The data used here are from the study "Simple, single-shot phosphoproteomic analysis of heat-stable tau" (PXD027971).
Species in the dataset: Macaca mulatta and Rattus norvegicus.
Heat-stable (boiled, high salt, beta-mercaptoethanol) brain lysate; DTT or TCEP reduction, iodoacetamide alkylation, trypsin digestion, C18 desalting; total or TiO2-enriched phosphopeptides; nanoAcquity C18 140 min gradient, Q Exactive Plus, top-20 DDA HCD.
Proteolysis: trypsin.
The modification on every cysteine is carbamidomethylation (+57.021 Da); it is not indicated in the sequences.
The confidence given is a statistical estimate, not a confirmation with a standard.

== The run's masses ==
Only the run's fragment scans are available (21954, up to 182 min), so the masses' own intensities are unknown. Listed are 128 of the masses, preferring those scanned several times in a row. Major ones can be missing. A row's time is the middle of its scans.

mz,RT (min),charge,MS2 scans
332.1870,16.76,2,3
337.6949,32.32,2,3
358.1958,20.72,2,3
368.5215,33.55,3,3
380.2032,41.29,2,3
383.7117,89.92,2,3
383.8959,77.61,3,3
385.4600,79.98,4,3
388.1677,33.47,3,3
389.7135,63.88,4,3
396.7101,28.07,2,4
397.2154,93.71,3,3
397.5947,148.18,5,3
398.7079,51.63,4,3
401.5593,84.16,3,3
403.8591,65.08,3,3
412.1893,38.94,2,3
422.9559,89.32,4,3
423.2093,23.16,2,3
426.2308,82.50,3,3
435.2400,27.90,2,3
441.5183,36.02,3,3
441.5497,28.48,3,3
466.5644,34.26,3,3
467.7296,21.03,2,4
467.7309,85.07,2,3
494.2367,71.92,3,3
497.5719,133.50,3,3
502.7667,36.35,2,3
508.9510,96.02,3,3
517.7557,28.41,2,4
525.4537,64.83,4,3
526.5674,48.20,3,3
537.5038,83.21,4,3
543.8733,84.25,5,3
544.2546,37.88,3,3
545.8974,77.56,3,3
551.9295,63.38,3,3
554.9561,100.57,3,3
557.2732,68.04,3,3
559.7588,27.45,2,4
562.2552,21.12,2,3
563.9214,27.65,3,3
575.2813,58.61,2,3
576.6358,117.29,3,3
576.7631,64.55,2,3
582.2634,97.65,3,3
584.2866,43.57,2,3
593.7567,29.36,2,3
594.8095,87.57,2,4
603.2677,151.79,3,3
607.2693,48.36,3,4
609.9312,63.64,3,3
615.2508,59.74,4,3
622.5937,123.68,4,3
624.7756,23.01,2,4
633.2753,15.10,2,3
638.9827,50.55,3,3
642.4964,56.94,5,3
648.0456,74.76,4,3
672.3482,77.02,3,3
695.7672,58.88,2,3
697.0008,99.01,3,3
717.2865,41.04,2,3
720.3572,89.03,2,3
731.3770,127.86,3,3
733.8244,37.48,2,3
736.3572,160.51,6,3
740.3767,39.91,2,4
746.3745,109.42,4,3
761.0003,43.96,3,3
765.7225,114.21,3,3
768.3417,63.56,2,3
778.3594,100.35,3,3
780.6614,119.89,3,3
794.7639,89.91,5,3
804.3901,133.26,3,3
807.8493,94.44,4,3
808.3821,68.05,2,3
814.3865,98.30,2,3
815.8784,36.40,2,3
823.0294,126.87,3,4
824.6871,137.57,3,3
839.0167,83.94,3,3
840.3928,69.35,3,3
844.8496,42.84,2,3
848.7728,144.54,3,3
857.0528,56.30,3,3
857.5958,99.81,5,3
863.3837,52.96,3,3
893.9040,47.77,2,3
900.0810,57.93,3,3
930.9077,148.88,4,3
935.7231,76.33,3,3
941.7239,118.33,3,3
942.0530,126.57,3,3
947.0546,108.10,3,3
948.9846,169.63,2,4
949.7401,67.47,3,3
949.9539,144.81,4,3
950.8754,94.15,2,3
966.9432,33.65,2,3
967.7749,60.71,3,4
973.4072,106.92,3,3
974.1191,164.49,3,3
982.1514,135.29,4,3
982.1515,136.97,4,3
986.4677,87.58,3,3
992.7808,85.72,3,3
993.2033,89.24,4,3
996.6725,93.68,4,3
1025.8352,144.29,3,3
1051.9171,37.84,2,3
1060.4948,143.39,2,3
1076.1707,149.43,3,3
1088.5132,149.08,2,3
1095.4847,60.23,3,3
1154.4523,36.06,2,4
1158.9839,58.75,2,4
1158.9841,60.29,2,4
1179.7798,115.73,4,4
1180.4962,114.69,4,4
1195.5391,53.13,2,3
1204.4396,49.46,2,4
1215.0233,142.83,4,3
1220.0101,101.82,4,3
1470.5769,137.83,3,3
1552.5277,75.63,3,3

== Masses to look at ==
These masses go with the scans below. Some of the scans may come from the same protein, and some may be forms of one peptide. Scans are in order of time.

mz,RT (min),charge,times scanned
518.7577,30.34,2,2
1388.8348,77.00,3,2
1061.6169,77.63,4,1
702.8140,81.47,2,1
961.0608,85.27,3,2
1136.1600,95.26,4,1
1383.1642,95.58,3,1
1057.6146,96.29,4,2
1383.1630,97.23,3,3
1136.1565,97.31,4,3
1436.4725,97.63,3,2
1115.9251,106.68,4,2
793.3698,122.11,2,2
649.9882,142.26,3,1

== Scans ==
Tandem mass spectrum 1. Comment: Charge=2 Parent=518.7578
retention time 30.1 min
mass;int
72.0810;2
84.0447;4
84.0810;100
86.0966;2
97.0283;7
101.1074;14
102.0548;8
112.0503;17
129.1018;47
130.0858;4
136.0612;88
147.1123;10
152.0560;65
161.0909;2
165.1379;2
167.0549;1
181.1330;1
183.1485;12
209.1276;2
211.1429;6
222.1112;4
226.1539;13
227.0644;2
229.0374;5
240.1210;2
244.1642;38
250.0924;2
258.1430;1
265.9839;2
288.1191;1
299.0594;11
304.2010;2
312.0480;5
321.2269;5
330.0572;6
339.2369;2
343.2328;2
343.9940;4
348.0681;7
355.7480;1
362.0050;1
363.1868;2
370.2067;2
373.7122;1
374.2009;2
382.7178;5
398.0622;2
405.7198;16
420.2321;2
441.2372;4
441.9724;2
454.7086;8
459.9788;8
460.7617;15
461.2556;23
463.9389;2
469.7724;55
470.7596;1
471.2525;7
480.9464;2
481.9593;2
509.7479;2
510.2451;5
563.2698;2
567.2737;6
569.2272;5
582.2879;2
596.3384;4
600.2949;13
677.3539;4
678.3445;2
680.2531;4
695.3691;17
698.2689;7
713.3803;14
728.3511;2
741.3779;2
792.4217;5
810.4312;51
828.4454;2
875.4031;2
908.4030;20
Fragment ions: 84.0447: imm. E-H2O, 84.0810: imm. K-NH3, 86.0966: imm. L/I, 101.1074: a1, 102.0548: imm. E, 129.1018: y1-H2O, 130.0858: y1-NH3, 147.1123: y1, 209.1276: b2-NH3, 226.1539: b2, 244.1642: y2, 288.1191: ETG internal, 321.2269: b3-H2O, 339.2369: b3, 370.2067: y4-H3PO4, 405.7198: y8-H3PO4++, 454.7086: y8++, 469.7724: precursor-H3PO4++, 471.2525: y5-H3PO4, 509.7479: precursor-H2O++, 510.2451: precursor-NH3++, 569.2272: y5, 600.2949: y6-H3PO4, 680.2531: y6-H2O, 695.3691: b7-H3PO4, 698.2689: y6, 713.3803: y7-H3PO4, 792.4217: b8-H3PO4, 810.4312: y8-H3PO4, 908.4030: y8
Sequence: KPIETGS(+79.97)PK
Posterior probability: 95%

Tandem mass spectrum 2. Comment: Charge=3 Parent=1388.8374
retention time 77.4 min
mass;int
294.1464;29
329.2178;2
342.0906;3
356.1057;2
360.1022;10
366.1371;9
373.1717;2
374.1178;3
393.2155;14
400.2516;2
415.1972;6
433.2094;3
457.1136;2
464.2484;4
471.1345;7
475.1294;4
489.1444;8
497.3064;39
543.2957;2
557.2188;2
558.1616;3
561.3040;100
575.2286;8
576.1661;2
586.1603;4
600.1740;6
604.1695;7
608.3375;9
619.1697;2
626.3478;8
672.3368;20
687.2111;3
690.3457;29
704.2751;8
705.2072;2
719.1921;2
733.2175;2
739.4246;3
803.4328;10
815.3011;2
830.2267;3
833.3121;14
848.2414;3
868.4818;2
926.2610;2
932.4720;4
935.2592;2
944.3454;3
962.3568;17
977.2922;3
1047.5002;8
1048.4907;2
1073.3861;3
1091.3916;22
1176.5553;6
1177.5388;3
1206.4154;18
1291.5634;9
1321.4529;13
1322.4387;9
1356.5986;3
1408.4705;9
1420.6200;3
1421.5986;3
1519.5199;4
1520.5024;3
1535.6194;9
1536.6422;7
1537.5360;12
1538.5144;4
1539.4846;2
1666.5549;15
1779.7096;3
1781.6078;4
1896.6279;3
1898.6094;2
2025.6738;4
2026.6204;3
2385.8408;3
Fragment ions: 294.1464: y2, 329.2178: y3-CH4SO, 342.0906: EDD-H2O internal, 356.1057: DEE-H2O internal, 360.1022: EDD internal, 373.1717: b3, 374.1178: DEE internal, 393.2155: y3, 400.2516: y4-CH4SO, 415.1972: PAVM(+15.99) internal, 464.2484: y4, 475.1294: DDED internal, 489.1444: EEDD internal, 497.3064: y5-CH4SO, 557.2188: b5-H2O, 561.3040: y5, 575.2286: b5, 626.3478: y6-CH4SO, 672.3368: y6-H2O, 690.3457: y6, 704.2751: b6, 803.4328: y7, 815.3011: b7-H2O, 833.3121: b7, 932.4720: y8, 944.3454: b8-H2O, 962.3568: b8, 1047.5002: y9, 1073.3861: b9-H2O, 1091.3916: b9, 1176.5553: y10, 1206.4154: b10, 1291.5634: y11, 1321.4529: b11, 1408.4705: b12, 1420.6200: y12, 1519.5199: b13-H2O, 1520.5024: b13-NH3, 1535.6194: y13, 1537.5360: b13, 1666.5549: b14, 1779.7096: y15, 1781.6078: b15, 1896.6279: b16, 2025.6738: b17
Sequence: KEDSDEEEEDDSEEDDEDDEDEDEDEDEIEPAVM(+15.99)K via the M+1 peak
Posterior probability: 99%

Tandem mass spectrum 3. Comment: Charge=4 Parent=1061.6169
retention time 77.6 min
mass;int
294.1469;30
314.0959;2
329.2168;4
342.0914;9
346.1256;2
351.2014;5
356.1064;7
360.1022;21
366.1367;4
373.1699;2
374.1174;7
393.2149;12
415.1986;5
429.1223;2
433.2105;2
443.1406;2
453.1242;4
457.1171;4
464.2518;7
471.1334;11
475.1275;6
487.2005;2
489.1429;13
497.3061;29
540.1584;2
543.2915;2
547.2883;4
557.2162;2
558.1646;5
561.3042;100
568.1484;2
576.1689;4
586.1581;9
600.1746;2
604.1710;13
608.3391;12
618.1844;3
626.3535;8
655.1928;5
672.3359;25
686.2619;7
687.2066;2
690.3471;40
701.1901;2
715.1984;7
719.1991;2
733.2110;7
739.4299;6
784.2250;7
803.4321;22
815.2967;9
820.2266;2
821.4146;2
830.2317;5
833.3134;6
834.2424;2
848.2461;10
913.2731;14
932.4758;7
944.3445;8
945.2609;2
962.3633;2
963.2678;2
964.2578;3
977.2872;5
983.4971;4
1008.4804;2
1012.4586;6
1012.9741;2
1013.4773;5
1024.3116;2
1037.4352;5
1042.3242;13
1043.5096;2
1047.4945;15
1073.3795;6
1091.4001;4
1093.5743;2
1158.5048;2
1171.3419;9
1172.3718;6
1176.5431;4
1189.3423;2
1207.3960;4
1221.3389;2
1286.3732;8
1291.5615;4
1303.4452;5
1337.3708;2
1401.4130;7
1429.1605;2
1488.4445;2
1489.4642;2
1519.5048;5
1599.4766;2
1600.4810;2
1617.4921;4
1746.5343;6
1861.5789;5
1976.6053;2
Fragment ions: 294.1469: y2, 329.2168: y3-CH4SO, 342.0914: EDD-H2O internal, 346.1256: SEE internal, 356.1064: DEE-H2O internal, 360.1022: EDD internal, 373.1699: b3, 374.1174: DEE internal, 393.2149: y3, 415.1986: PAVM(+15.99) internal, 464.2518: y4, 475.1275: DDED internal, 487.2005: EDEI internal, 489.1429: EEDD internal, 497.3061: y5-CH4SO, 557.2162: b5-H3PO4, 561.3042: y5, 655.1928: b5, 672.3359: y6-H2O, 686.2619: b6-H3PO4, 690.3471: y6, 739.4299: y7-CH4SO, 784.2250: b6, 803.4321: y7, 815.2967: b7-H3PO4, 913.2731: b7, 932.4758: y8, 944.3445: b8-H3PO4, 983.4971: y9-CH4SO, 1024.3116: b8-H2O, 1042.3242: b8, 1047.4945: y9, 1073.3795: b9-H3PO4, 1176.5431: y10, 1286.3732: b10, 1291.5615: y11, 1303.4452: b11-H3PO4, 1401.4130: b11, 1488.4445: b12, 1519.5048: b13-H3PO4, 1599.4766: b13-H2O, 1600.4810: b13-NH3, 1617.4921: b13, 1746.5343: b14, 1861.5789: b15, 1976.6053: b16
Sequence: KEDS(+79.97)DEEEEDDSEEDDEDDEDEDEDEDEIEPAVM(+15.99)K
Posterior probability: 99%

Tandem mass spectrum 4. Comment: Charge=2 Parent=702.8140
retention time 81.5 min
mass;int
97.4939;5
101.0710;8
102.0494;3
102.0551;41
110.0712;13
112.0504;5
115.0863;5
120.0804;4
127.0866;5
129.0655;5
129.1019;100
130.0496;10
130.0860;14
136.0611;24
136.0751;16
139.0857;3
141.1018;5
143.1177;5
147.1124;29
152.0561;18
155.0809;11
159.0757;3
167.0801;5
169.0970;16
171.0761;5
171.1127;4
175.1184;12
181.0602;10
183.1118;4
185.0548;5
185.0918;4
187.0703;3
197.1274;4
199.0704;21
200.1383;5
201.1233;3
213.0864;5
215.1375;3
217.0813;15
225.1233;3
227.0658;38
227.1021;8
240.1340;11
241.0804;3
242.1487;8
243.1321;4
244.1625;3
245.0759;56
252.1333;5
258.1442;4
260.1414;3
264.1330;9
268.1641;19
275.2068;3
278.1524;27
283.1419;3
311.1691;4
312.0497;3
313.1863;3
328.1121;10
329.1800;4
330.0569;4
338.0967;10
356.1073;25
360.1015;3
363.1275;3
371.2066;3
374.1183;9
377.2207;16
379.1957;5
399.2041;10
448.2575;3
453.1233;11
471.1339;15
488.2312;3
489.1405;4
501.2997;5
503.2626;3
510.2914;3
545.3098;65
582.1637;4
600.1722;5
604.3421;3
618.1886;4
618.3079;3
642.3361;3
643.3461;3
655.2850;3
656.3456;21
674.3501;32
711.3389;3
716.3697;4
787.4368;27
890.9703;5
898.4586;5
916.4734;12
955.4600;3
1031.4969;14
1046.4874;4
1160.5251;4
Fragment ions: 102.0551: a1, 129.1019: y1-H2O, 130.0860: y1-NH3, 141.1018: PA-CO internal, 143.1177: AV-CO internal, 147.1124: y1, 169.0970: PA internal, 171.1127: AV internal, 215.1375: EI-CO internal, 217.0813: a2, 225.1233: EI-H2O internal, 227.0658: b2-H2O, 227.1021: EP internal, 243.1321: EI internal, 245.0759: b2, 260.1414: y2-H2O, 268.1641: PAV internal, 278.1524: y2, 356.1073: b3-H2O, 360.1015: DED internal, 374.1183: b3, 377.2207: y3, 399.2041: PAVM internal, 448.2575: y4, 471.1339: b4-H2O, 489.1405: b4, 545.3098: y5, 600.1722: b5-H2O, 618.1886: b5, 656.3456: y6-H2O, 674.3501: y6, 787.4368: y7, 916.4734: y8, 1031.4969: y9
Sequence: EDEDEIEPAVMK
Posterior probability: 99%

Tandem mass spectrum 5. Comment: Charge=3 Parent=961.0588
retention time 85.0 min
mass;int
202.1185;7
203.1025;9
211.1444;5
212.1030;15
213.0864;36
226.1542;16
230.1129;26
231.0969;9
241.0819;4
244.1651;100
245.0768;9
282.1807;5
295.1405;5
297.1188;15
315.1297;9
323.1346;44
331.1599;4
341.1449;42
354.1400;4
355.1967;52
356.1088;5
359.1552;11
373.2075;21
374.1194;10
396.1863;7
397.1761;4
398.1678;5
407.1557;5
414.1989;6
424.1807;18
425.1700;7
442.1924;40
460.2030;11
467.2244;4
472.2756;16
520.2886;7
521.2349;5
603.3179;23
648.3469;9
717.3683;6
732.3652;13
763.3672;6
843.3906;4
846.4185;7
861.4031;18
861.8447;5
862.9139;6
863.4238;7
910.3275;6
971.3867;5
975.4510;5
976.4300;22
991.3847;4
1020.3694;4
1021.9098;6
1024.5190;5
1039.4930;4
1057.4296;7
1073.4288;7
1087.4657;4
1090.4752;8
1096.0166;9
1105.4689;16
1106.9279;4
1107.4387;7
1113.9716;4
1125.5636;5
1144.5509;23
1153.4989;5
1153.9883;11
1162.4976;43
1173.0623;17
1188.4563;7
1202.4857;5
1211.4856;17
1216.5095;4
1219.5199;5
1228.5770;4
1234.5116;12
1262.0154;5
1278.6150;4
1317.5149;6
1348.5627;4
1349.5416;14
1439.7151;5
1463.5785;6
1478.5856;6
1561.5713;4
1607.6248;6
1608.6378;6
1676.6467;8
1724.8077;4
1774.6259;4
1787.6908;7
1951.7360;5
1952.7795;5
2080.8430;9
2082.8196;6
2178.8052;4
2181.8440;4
Fragment ions: 202.1185: TQ-CO internal, 203.1025: a2, 211.1444: PL internal, 212.1030: TQ-H2O internal, 213.0864: b2-H2O, 226.1542: y2-H2O, 230.1129: TQ internal, 231.0969: b2, 244.1651: y2, 245.0768: ED internal, 282.1807: PLA internal, 331.1599: a3, 341.1449: b3-H2O, 355.1967: y3-H2O, 356.1088: EED-H2O internal, 359.1552: b3, 373.2075: y3, 374.1194: EED internal, 442.1924: b4-H2O, 460.2030: b4, 472.2756: y4, 520.2886: PLATH internal, 603.3179: y5, 648.3469: PLATHQ internal, 732.3652: y6, 843.3906: y7-H2O, 861.4031: y7, 971.3867: y16-H3PO4++, 976.4300: y8, 1020.3694: y16++, 1021.9098: y17-H3PO4++, 1057.4296: y18-H3PO4++, 1087.4657: y9-H2O, 1105.4689: y9, 1113.9716: y19-H3PO4++, 1162.4976: y20-H3PO4++, 1202.4857: y20-H2O++, 1211.4856: y20++, 1216.5095: y10-H2O, 1234.5116: y10, 1262.0154: y21++, 1317.5149: y22-NH3++, 1349.5416: y11, 1478.5856: y12, 1607.6248: y13, 1608.6378: y13 M+1, 1676.6467: y14-H3PO4, 1774.6259: y14
Sequence: ETQTPLATHQS(+79.97)EEDEEDEEMVEPK
Posterior probability: 99%

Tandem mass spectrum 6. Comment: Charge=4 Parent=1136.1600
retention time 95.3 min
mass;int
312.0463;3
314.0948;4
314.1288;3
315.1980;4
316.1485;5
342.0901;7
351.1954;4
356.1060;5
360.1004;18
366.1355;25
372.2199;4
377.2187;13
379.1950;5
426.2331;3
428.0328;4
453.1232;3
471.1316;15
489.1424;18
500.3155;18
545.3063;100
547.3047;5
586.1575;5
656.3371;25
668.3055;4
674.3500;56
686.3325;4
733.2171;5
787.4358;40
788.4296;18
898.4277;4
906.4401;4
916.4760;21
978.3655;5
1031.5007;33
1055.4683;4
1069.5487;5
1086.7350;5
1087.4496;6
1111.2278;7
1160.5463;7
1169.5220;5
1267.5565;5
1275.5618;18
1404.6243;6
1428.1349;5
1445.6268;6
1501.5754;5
Fragment ions: 342.0901: EDD-H2O internal, 360.1004: EDD internal, 377.2187: y3, 489.1424: EEDD internal, 545.3063: y5, 656.3371: y6-H2O, 674.3500: y6, 686.3325: b6, 787.4358: y7, 916.4760: y8, 1031.5007: y9, 1160.5463: y10, 1275.5618: y11, 1404.6243: y12, 1501.5754: b13-H3PO4
Sequence: NAKKEDS(+79.97)DEEEEDDSEEDDEDDEDEDEDEDEIEPAVMK via the M+1 peak
Posterior probability: 50%
Runners-up: NAKKEDSDEEEEDDS(+79.97)EEDDEDDEDEDEDEDEIEPAVMK via the M+1 peak (35%)

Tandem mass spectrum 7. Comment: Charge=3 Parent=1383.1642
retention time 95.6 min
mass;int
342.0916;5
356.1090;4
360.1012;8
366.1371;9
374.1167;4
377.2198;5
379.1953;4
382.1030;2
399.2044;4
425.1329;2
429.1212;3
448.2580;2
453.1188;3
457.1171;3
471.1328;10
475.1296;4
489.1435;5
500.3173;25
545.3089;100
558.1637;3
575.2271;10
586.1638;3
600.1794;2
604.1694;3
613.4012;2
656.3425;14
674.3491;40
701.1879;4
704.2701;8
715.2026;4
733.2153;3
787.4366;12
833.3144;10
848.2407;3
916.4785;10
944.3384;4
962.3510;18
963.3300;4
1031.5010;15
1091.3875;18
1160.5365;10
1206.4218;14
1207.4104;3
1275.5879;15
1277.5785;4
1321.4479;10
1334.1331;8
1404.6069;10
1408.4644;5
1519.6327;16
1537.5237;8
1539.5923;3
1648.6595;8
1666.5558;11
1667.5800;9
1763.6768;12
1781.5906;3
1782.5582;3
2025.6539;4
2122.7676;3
Against scan 4, this peptide measures about 2742.86 Da heavier. Shared peaks include scan 4's y3, y4, y5, y6, y7, y8 and y9.
Fragment ions: 342.0916: EDD-H2O internal, 356.1090: DEE-H2O internal, 360.1012: EDD internal, 374.1167: DEE internal, 377.2198: y3, 399.2044: PAVM internal, 448.2580: y4, 475.1296: DDED internal, 489.1435: EEDD internal, 545.3089: y5, 575.2271: b5, 656.3425: y6-H2O, 674.3491: y6, 704.2701: b6, 787.4366: y7, 833.3144: b7, 916.4785: y8, 944.3384: b8-H2O, 962.3510: b8, 1031.5010: y9, 1091.3875: b9, 1160.5365: y10, 1206.4218: b10, 1275.5879: y11, 1321.4479: b11, 1404.6069: y12, 1408.4644: b12, 1519.6327: y13, 1537.5237: b13, 1648.6595: y14, 1666.5558: b14, 1763.6768: y15, 1781.5906: b15, 2025.6539: b17, 2122.7676: y18
Sequence: KEDSDEEEEDDSEEDDEDDEDEDEDEDEIEPAVMK
Posterior probability: 99%

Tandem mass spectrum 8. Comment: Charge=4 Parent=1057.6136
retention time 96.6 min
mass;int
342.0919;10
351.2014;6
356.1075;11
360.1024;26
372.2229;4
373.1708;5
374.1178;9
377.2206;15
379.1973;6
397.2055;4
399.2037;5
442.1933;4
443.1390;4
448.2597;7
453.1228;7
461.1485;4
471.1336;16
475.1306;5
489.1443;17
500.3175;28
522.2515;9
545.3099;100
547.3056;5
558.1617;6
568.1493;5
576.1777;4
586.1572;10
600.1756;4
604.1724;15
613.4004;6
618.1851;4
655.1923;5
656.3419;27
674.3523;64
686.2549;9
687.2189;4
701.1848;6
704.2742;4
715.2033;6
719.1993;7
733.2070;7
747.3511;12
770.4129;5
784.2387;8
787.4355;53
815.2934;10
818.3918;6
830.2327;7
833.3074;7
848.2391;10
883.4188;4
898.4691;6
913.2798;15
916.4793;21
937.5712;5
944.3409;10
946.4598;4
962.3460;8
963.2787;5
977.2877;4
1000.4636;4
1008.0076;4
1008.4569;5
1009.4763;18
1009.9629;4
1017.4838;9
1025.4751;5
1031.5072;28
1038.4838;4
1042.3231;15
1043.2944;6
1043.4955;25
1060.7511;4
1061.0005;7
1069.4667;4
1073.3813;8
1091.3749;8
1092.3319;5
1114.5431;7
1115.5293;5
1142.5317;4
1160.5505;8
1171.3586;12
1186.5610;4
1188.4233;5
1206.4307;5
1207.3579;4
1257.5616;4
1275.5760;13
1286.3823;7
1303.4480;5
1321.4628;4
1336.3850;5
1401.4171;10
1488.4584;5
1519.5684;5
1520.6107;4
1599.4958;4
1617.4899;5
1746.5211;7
Against scan 3, this peptide measures about 16.01 Da lighter. Recurring here: that scan's b6, b7, b8, b10, b11, b12, b13 and b14. Shifted by that mass: that scan's y7 to 787.4355, y8 to 916.4793, y10 to 1160.5505, y11 to 1275.5760.
Fragment ions: 342.0919: EDD-H2O internal, 356.1075: DEE-H2O internal, 360.1024: EDD internal, 373.1708: b3, 374.1178: DEE internal, 377.2206: y3, 397.2055: EPAV internal, 399.2037: PAVM internal, 442.1933: b4-H3PO4, 448.2597: y4, 461.1485: DSEE internal, 475.1306: DDED internal, 489.1443: EEDD internal, 545.3099: y5, 655.1923: b5, 656.3419: y6-H2O, 674.3523: y6, 686.2549: b6-H3PO4, 770.4129: y7-NH3, 784.2387: b6, 787.4355: y7, 898.4691: y8-H2O, 913.2798: b7, 916.4793: y8, 944.3409: b8-H3PO4, 1031.5072: y9, 1042.3231: b8, 1073.3813: b9-H3PO4, 1142.5317: y10-H2O, 1160.5505: y10, 1171.3586: b9, 1188.4233: b10-H3PO4, 1257.5616: y11-H2O, 1275.5760: y11, 1286.3823: b10, 1303.4480: b11-H3PO4, 1401.4171: b11, 1488.4584: b12, 1617.4899: b13, 1746.5211: b14
Sequence: KEDS(+79.97)DEEEEDDSEEDDEDDEDEDEDEDEIEPAVMK
Posterior probability: 99%

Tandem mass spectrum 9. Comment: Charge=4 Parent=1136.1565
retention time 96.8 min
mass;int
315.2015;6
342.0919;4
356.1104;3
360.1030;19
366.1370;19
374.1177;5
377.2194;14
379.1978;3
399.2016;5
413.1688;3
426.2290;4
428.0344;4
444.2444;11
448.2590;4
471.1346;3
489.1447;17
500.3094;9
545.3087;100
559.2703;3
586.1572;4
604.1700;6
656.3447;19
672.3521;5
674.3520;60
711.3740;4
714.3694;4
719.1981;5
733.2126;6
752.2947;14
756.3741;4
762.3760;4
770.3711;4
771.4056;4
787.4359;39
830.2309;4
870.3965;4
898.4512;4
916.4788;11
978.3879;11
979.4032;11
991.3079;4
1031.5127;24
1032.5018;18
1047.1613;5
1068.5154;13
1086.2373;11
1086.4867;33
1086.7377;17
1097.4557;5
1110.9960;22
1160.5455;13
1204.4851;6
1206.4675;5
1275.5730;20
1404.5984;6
Fragment ions: 342.0919: EDD-H2O internal, 356.1104: DEE-H2O internal, 360.1030: EDD internal, 374.1177: DEE internal, 377.2194: y3, 399.2016: PAVM internal, 448.2590: y4, 489.1447: EEDD internal, 545.3087: y5, 656.3447: y6-H2O, 674.3520: y6, 787.4359: y7, 870.3965: b8-H3PO4, 916.4788: y8, 1031.5127: y9, 1160.5455: y10, 1275.5730: y11
Sequence: NAKKEDS(+79.97)DEEEEDDSEEDDEDDEDEDEDEDEIEPAVMK via the M+1 peak
Posterior probability: 40%
Runners-up: NAKKEDSDEEEEDDS(+79.97)EEDDEDDEDEDEDEDEIEPAVMK via the M+1 peak (35%); N(+0.98)AKKEDSDEEEEDDS(+79.97)EEDDEDDEDEDEDEDEIEPAVMK (15%)

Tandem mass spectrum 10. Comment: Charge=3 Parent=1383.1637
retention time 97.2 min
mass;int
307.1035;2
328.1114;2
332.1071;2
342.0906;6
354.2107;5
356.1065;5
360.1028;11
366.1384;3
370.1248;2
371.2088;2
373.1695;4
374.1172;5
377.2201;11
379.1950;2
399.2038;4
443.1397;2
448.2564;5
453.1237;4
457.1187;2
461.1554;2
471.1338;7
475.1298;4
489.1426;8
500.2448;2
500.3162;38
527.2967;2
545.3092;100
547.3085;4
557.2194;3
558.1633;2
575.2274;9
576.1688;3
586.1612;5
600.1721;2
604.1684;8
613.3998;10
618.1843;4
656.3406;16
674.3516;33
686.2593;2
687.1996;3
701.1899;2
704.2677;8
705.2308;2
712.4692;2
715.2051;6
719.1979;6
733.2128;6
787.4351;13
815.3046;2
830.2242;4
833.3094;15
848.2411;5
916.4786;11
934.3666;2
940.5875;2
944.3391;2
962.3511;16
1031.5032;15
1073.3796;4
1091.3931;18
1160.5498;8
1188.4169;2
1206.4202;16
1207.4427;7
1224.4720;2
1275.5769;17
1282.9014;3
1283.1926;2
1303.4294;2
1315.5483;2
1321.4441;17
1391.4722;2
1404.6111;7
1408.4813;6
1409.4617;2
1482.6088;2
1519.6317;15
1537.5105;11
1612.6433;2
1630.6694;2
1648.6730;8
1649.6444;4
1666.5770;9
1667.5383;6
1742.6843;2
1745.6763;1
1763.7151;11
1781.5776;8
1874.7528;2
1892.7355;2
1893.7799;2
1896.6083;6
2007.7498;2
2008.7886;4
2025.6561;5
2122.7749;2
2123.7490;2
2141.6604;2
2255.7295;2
Same precursor as scan 7, but 2 min later. Recurring here: that scan's y8, y9, y10, y11, y12, y13, y14 and y18.
Fragment ions: 332.1071: EDS internal, 342.0906: EDD-H2O internal, 356.1065: DEE-H2O internal, 360.1028: EDD internal, 373.1695: b3, 374.1172: DEE internal, 377.2201: y3, 399.2038: PAVM internal, 448.2564: y4, 475.1298: DDED internal, 489.1426: EEDD internal, 545.3092: y5, 557.2194: b5-H2O, 575.2274: b5, 656.3406: y6-H2O, 674.3516: y6, 686.2593: b6-H2O, 704.2677: b6, 787.4351: y7, 815.3046: b7-H2O, 833.3094: b7, 916.4786: y8, 944.3391: b8-H2O, 962.3511: b8, 1031.5032: y9, 1073.3796: b9-H2O, 1091.3931: b9, 1160.5498: y10, 1188.4169: b10-H2O, 1206.4202: b10, 1275.5769: y11, 1303.4294: b11-H2O, 1321.4441: b11, 1404.6111: y12, 1408.4813: b12, 1519.6317: y13, 1537.5105: b13, 1630.6694: y14-H2O, 1648.6730: y14, 1666.5770: b14, 1745.6763: y15-H2O, 1763.7151: y15, 1781.5776: b15, 1874.7528: y16-H2O, 1892.7355: y16, 1896.6083: b16, 2007.7498: y17, 2025.6561: b17, 2122.7749: y18, 2255.7295: b19
Sequence: KEDSDEEEEDDSEEDDEDDEDEDEDEDEIEPAVMK
Posterior probability: 99%

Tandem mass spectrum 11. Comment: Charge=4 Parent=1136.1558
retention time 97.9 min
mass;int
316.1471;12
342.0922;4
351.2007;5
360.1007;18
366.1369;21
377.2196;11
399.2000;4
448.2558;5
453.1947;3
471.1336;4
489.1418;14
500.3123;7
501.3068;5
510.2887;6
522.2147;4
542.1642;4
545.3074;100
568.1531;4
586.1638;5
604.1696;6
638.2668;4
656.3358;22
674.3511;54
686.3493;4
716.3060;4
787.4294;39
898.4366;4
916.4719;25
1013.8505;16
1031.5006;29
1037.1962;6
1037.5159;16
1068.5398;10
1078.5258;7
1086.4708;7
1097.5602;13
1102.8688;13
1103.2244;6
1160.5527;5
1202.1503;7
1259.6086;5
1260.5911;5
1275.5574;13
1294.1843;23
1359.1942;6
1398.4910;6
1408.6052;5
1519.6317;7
Fragment ions: 342.0922: EDD-H2O internal, 360.1007: EDD internal, 377.2196: y3, 448.2558: y4, 489.1418: EEDD internal, 545.3074: y5, 638.2668: b11++, 656.3358: y6-H2O, 674.3511: y6, 686.3493: b6, 787.4294: y7, 916.4719: y8, 1031.5006: y9, 1160.5527: y10, 1275.5574: y11, 1519.6317: y13
Sequence: NAKKEDSDEEEEDDS(+79.97)EEDDEDDEDEDEDEDEIEPAVMK via the M+1 peak
Posterior probability: 35%
Runners-up: N(+0.98)AKKEDSDEEEEDDS(+79.97)EEDDEDDEDEDEDEDEIEPAVMK (25%); NAKKEDS(+79.97)DEEEEDDSEEDDEDDEDEDEDEDEIEPAVMK via the M+1 peak (25%)

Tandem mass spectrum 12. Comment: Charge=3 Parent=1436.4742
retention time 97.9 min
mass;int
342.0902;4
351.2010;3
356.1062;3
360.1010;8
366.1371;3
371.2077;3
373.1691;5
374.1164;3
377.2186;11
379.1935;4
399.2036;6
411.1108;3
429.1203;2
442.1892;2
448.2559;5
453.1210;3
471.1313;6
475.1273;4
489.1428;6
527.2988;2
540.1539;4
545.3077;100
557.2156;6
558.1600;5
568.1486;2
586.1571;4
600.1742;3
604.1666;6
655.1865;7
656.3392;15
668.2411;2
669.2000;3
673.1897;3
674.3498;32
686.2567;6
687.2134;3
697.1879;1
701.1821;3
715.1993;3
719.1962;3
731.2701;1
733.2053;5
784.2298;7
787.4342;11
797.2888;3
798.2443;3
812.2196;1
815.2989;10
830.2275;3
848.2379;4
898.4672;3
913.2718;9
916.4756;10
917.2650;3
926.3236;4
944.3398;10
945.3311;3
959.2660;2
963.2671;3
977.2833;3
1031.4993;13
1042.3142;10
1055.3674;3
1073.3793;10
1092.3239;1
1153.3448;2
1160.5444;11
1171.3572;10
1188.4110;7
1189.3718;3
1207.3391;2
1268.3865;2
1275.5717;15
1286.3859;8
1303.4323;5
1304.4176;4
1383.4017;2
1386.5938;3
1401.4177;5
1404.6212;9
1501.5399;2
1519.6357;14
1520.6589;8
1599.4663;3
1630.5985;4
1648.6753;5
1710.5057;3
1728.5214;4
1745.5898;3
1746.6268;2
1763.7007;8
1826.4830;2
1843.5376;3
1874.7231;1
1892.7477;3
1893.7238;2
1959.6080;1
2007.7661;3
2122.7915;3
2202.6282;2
Against scan 8, the neutral mass is about 79.98 Da heavier. Recurring here: scan 8's y4, y5, y6, y7, y8, y9, y10 and y11. Moved by the same mass: scan 8's b14 to 1826.4830.
Fragment ions: 342.0902: EDD-H2O internal, 356.1062: DEE-H2O internal, 360.1010: EDD internal, 373.1691: b3, 374.1164: DEE internal, 377.2186: y3, 399.2036: PAVM internal, 442.1892: b4-H3PO4, 448.2559: y4, 475.1273: DDED internal, 489.1428: EEDD internal, 545.3077: y5, 557.2156: b5-H3PO4, 655.1865: b5, 656.3392: y6-H2O, 674.3498: y6, 686.2567: b6-H3PO4, 784.2298: b6, 787.4342: y7, 815.2989: b7-H3PO4, 898.4672: y8-H2O, 913.2718: b7, 916.4756: y8, 944.3398: b8-H3PO4, 1031.4993: y9, 1042.3142: b8, 1073.3793: b9-H3PO4, 1153.3448: b9-H2O, 1160.5444: y10, 1171.3572: b9, 1188.4110: b10-H3PO4, 1268.3865: b10-H2O, 1275.5717: y11, 1286.3859: b10, 1303.4323: b11-H3PO4, 1383.4017: b11-H2O, 1386.5938: y12-H2O, 1401.4177: b11, 1404.6212: y12, 1519.6357: y13, 1599.4663: b13-H3PO4, 1648.6753: y14, 1728.5214: b14-H3PO4, 1763.7007: y15, 1826.4830: b14, 1843.5376: b15-H3PO4, 1874.7231: y16-H2O, 1892.7477: y16, 1959.6080: y32-NH3++, 2007.7661: y17, 2122.7915: y18, 2202.6282: b18-H3PO4
Sequence: KEDS(+79.97)DEEEEDDS(+79.97)EEDDEDDEDEDEDEDEIEPAVMK
Posterior probability: 99%

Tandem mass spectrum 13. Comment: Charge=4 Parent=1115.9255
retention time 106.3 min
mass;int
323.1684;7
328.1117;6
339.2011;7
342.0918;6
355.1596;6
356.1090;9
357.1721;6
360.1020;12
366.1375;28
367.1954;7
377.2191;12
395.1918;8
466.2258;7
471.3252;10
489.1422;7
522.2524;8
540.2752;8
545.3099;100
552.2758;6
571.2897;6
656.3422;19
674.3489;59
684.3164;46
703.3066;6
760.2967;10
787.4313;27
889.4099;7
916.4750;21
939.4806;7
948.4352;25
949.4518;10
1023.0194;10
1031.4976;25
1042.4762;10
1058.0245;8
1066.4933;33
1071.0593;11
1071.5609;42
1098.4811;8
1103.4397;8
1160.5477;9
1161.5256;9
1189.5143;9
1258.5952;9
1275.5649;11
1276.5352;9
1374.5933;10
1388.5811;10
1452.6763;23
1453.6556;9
Compared with scan 7, the neutral mass is about 313.20 Da heavier. The peaks in common include scan 7's y3, y5, y6, y7, y8, y9, y10 and y11.
Fragment ions: 342.0918: EDD-H2O internal, 360.1020: EDD internal, 377.2191: y3, 489.1422: EEDD internal, 545.3099: y5, 656.3422: y6-H2O, 674.3489: y6, 760.2967: b13++, 787.4313: y7, 916.4750: y8, 1031.4976: y9, 1160.5477: y10, 1275.5649: y11
Sequence: NAKKEDSDEEEEDDSEEDDEDDEDEDEDEDEIEPAVMK
Posterior probability: 60%

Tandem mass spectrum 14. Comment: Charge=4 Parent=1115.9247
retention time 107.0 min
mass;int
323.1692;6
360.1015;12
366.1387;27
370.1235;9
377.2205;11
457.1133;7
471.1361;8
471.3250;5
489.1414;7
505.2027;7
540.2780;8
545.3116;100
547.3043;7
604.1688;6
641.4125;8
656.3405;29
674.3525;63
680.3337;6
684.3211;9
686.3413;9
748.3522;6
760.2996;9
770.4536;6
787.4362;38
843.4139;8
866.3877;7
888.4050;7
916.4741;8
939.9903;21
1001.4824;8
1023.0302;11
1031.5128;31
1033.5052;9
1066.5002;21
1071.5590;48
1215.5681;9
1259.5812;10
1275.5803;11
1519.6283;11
Against scan 7, this peptide measures about 313.20 Da heavier. Shared peaks include that scan's y3, y5, y6, y7, y8, y9 and y11. Shifted by that mass: that scan's b10 to 1519.6283 (b13 here).
Fragment ions: 360.1015: EDD internal, 377.2205: y3, 489.1414: EEDD internal, 545.3116: y5, 656.3405: y6-H2O, 674.3525: y6, 686.3413: b6, 760.2996: b13++, 787.4362: y7, 888.4050: b8, 916.4741: y8, 1031.5128: y9, 1275.5803: y11, 1519.6283: b13
Sequence: NAKKEDSDEEEEDDSEEDDEDDEDEDEDEDEIEPAVMK
Posterior probability: 90%

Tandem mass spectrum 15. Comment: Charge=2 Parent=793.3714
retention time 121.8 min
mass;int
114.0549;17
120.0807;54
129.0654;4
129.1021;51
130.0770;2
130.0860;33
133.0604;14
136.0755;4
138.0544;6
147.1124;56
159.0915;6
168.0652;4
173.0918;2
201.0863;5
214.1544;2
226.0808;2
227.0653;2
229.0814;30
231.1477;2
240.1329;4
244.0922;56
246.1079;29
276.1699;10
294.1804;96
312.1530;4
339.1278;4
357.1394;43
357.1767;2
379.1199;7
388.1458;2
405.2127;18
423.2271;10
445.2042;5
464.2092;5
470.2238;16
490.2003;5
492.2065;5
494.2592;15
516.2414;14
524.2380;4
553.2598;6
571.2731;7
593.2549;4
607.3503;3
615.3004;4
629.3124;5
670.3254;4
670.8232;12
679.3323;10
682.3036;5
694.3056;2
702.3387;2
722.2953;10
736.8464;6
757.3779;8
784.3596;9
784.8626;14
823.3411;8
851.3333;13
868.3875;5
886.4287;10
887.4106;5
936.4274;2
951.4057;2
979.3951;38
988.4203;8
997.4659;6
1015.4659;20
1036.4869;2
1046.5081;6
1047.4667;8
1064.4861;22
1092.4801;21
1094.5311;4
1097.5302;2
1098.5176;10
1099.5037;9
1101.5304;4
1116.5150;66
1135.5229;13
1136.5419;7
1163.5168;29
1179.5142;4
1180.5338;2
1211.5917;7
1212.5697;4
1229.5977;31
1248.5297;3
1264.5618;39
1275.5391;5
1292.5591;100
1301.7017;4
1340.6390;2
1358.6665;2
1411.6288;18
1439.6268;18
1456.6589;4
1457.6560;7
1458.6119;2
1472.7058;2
Fragment ions: no assignments
Sequence: none found

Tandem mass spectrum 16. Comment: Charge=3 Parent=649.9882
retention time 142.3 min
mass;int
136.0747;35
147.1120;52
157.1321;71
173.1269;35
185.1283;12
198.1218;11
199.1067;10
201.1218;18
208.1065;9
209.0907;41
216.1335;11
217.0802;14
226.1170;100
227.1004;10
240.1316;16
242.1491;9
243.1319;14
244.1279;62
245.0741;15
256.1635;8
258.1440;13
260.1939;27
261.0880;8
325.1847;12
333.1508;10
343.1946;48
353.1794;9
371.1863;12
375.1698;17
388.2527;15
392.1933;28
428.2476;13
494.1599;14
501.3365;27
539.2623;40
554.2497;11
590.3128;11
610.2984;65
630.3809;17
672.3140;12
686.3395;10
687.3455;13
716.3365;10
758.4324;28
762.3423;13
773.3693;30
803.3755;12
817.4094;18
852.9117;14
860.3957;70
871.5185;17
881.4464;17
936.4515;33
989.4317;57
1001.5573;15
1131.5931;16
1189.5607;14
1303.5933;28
Fragment ions: 136.0747: imm. Y, 147.1120: y1, 173.1269: SL-CO internal, 201.1218: SL internal, 216.1335: a2, 217.0802: ES internal, 226.1170: b2-H2O, 227.1004: b2-NH3, 243.1319: LE internal, 244.1279: b2, 325.1847: b3-H2O, 343.1946: b3, 375.1698: y3-NH3, 392.1933: y3, 539.2623: y4, 610.2984: y5, 716.3365: y12++, 773.3693: y6, 803.3755: y14++, 852.9117: y15++, 860.3957: y7, 989.4317: y8, 1189.5607: y10, 1303.5933: y11
Sequence: DKVSSKNSLESYAFNMK
Posterior probability: 99%
Probable second peptide in the scan: ALKDEEKMELQEIQLK, charge 3, m/z 649.02; its peaks: 185.1283: b2, 260.1939: y2, 388.2527: y3, 428.2476: b4, 501.3365: y4, 630.3809: y5, 758.4324: y6, 871.5185: y7

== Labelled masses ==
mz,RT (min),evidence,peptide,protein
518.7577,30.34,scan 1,KPIETGS(+79.97)PK,SRSF11
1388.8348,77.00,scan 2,KEDSDEEEEDDSEEDDEDDEDEDEDEDEIEPAVM(+15.99)K via the M+1 peak,NCL
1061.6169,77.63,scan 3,KEDS(+79.97)DEEEEDDSEEDDEDDEDEDEDEDEIEPAVM(+15.99)K,NCL
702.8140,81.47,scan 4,EDEDEIEPAVMK,NCL
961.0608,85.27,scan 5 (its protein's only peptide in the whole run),ETQTPLATHQS(+79.97)EEDEEDEEMVEPK,DYNC1I1 (rests on one peptide)
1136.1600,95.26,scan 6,NAKKEDS(+79.97)DEEEEDDSEEDDEDDEDEDEDEDEIEPAVMK via the M+1 peak (site uncertain),NCL
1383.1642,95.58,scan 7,KEDSDEEEEDDSEEDDEDDEDEDEDEDEIEPAVMK,NCL
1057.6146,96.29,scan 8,KEDS(+79.97)DEEEEDDSEEDDEDDEDEDEDEDEIEPAVMK,NCL
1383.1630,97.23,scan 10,KEDSDEEEEDDSEEDDEDDEDEDEDEDEIEPAVMK,NCL
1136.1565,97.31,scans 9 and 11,NAKKEDS(+79.97)DEEEEDDSEEDDEDDEDEDEDEDEIEPAVMK via the M+1 peak (modification uncertain),NCL
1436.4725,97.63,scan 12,KEDS(+79.97)DEEEEDDS(+79.97)EEDDEDDEDEDEDEDEIEPAVMK,NCL
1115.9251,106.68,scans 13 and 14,NAKKEDSDEEEEDDSEEDDEDDEDEDEDEDEIEPAVMK,NCL
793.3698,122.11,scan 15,no label,-
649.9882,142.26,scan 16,DKVSSKNSLESYAFNMK,Hspa8

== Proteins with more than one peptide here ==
- Scans 2, 3, 4, 6, 7, 8, 9, 10, 11, 12 and 14: 3 peptides of Nucleolin (NCL, H9H3Z4). These scans cover residues 139-176 of its 711 residues. Scan 13 may belong here too.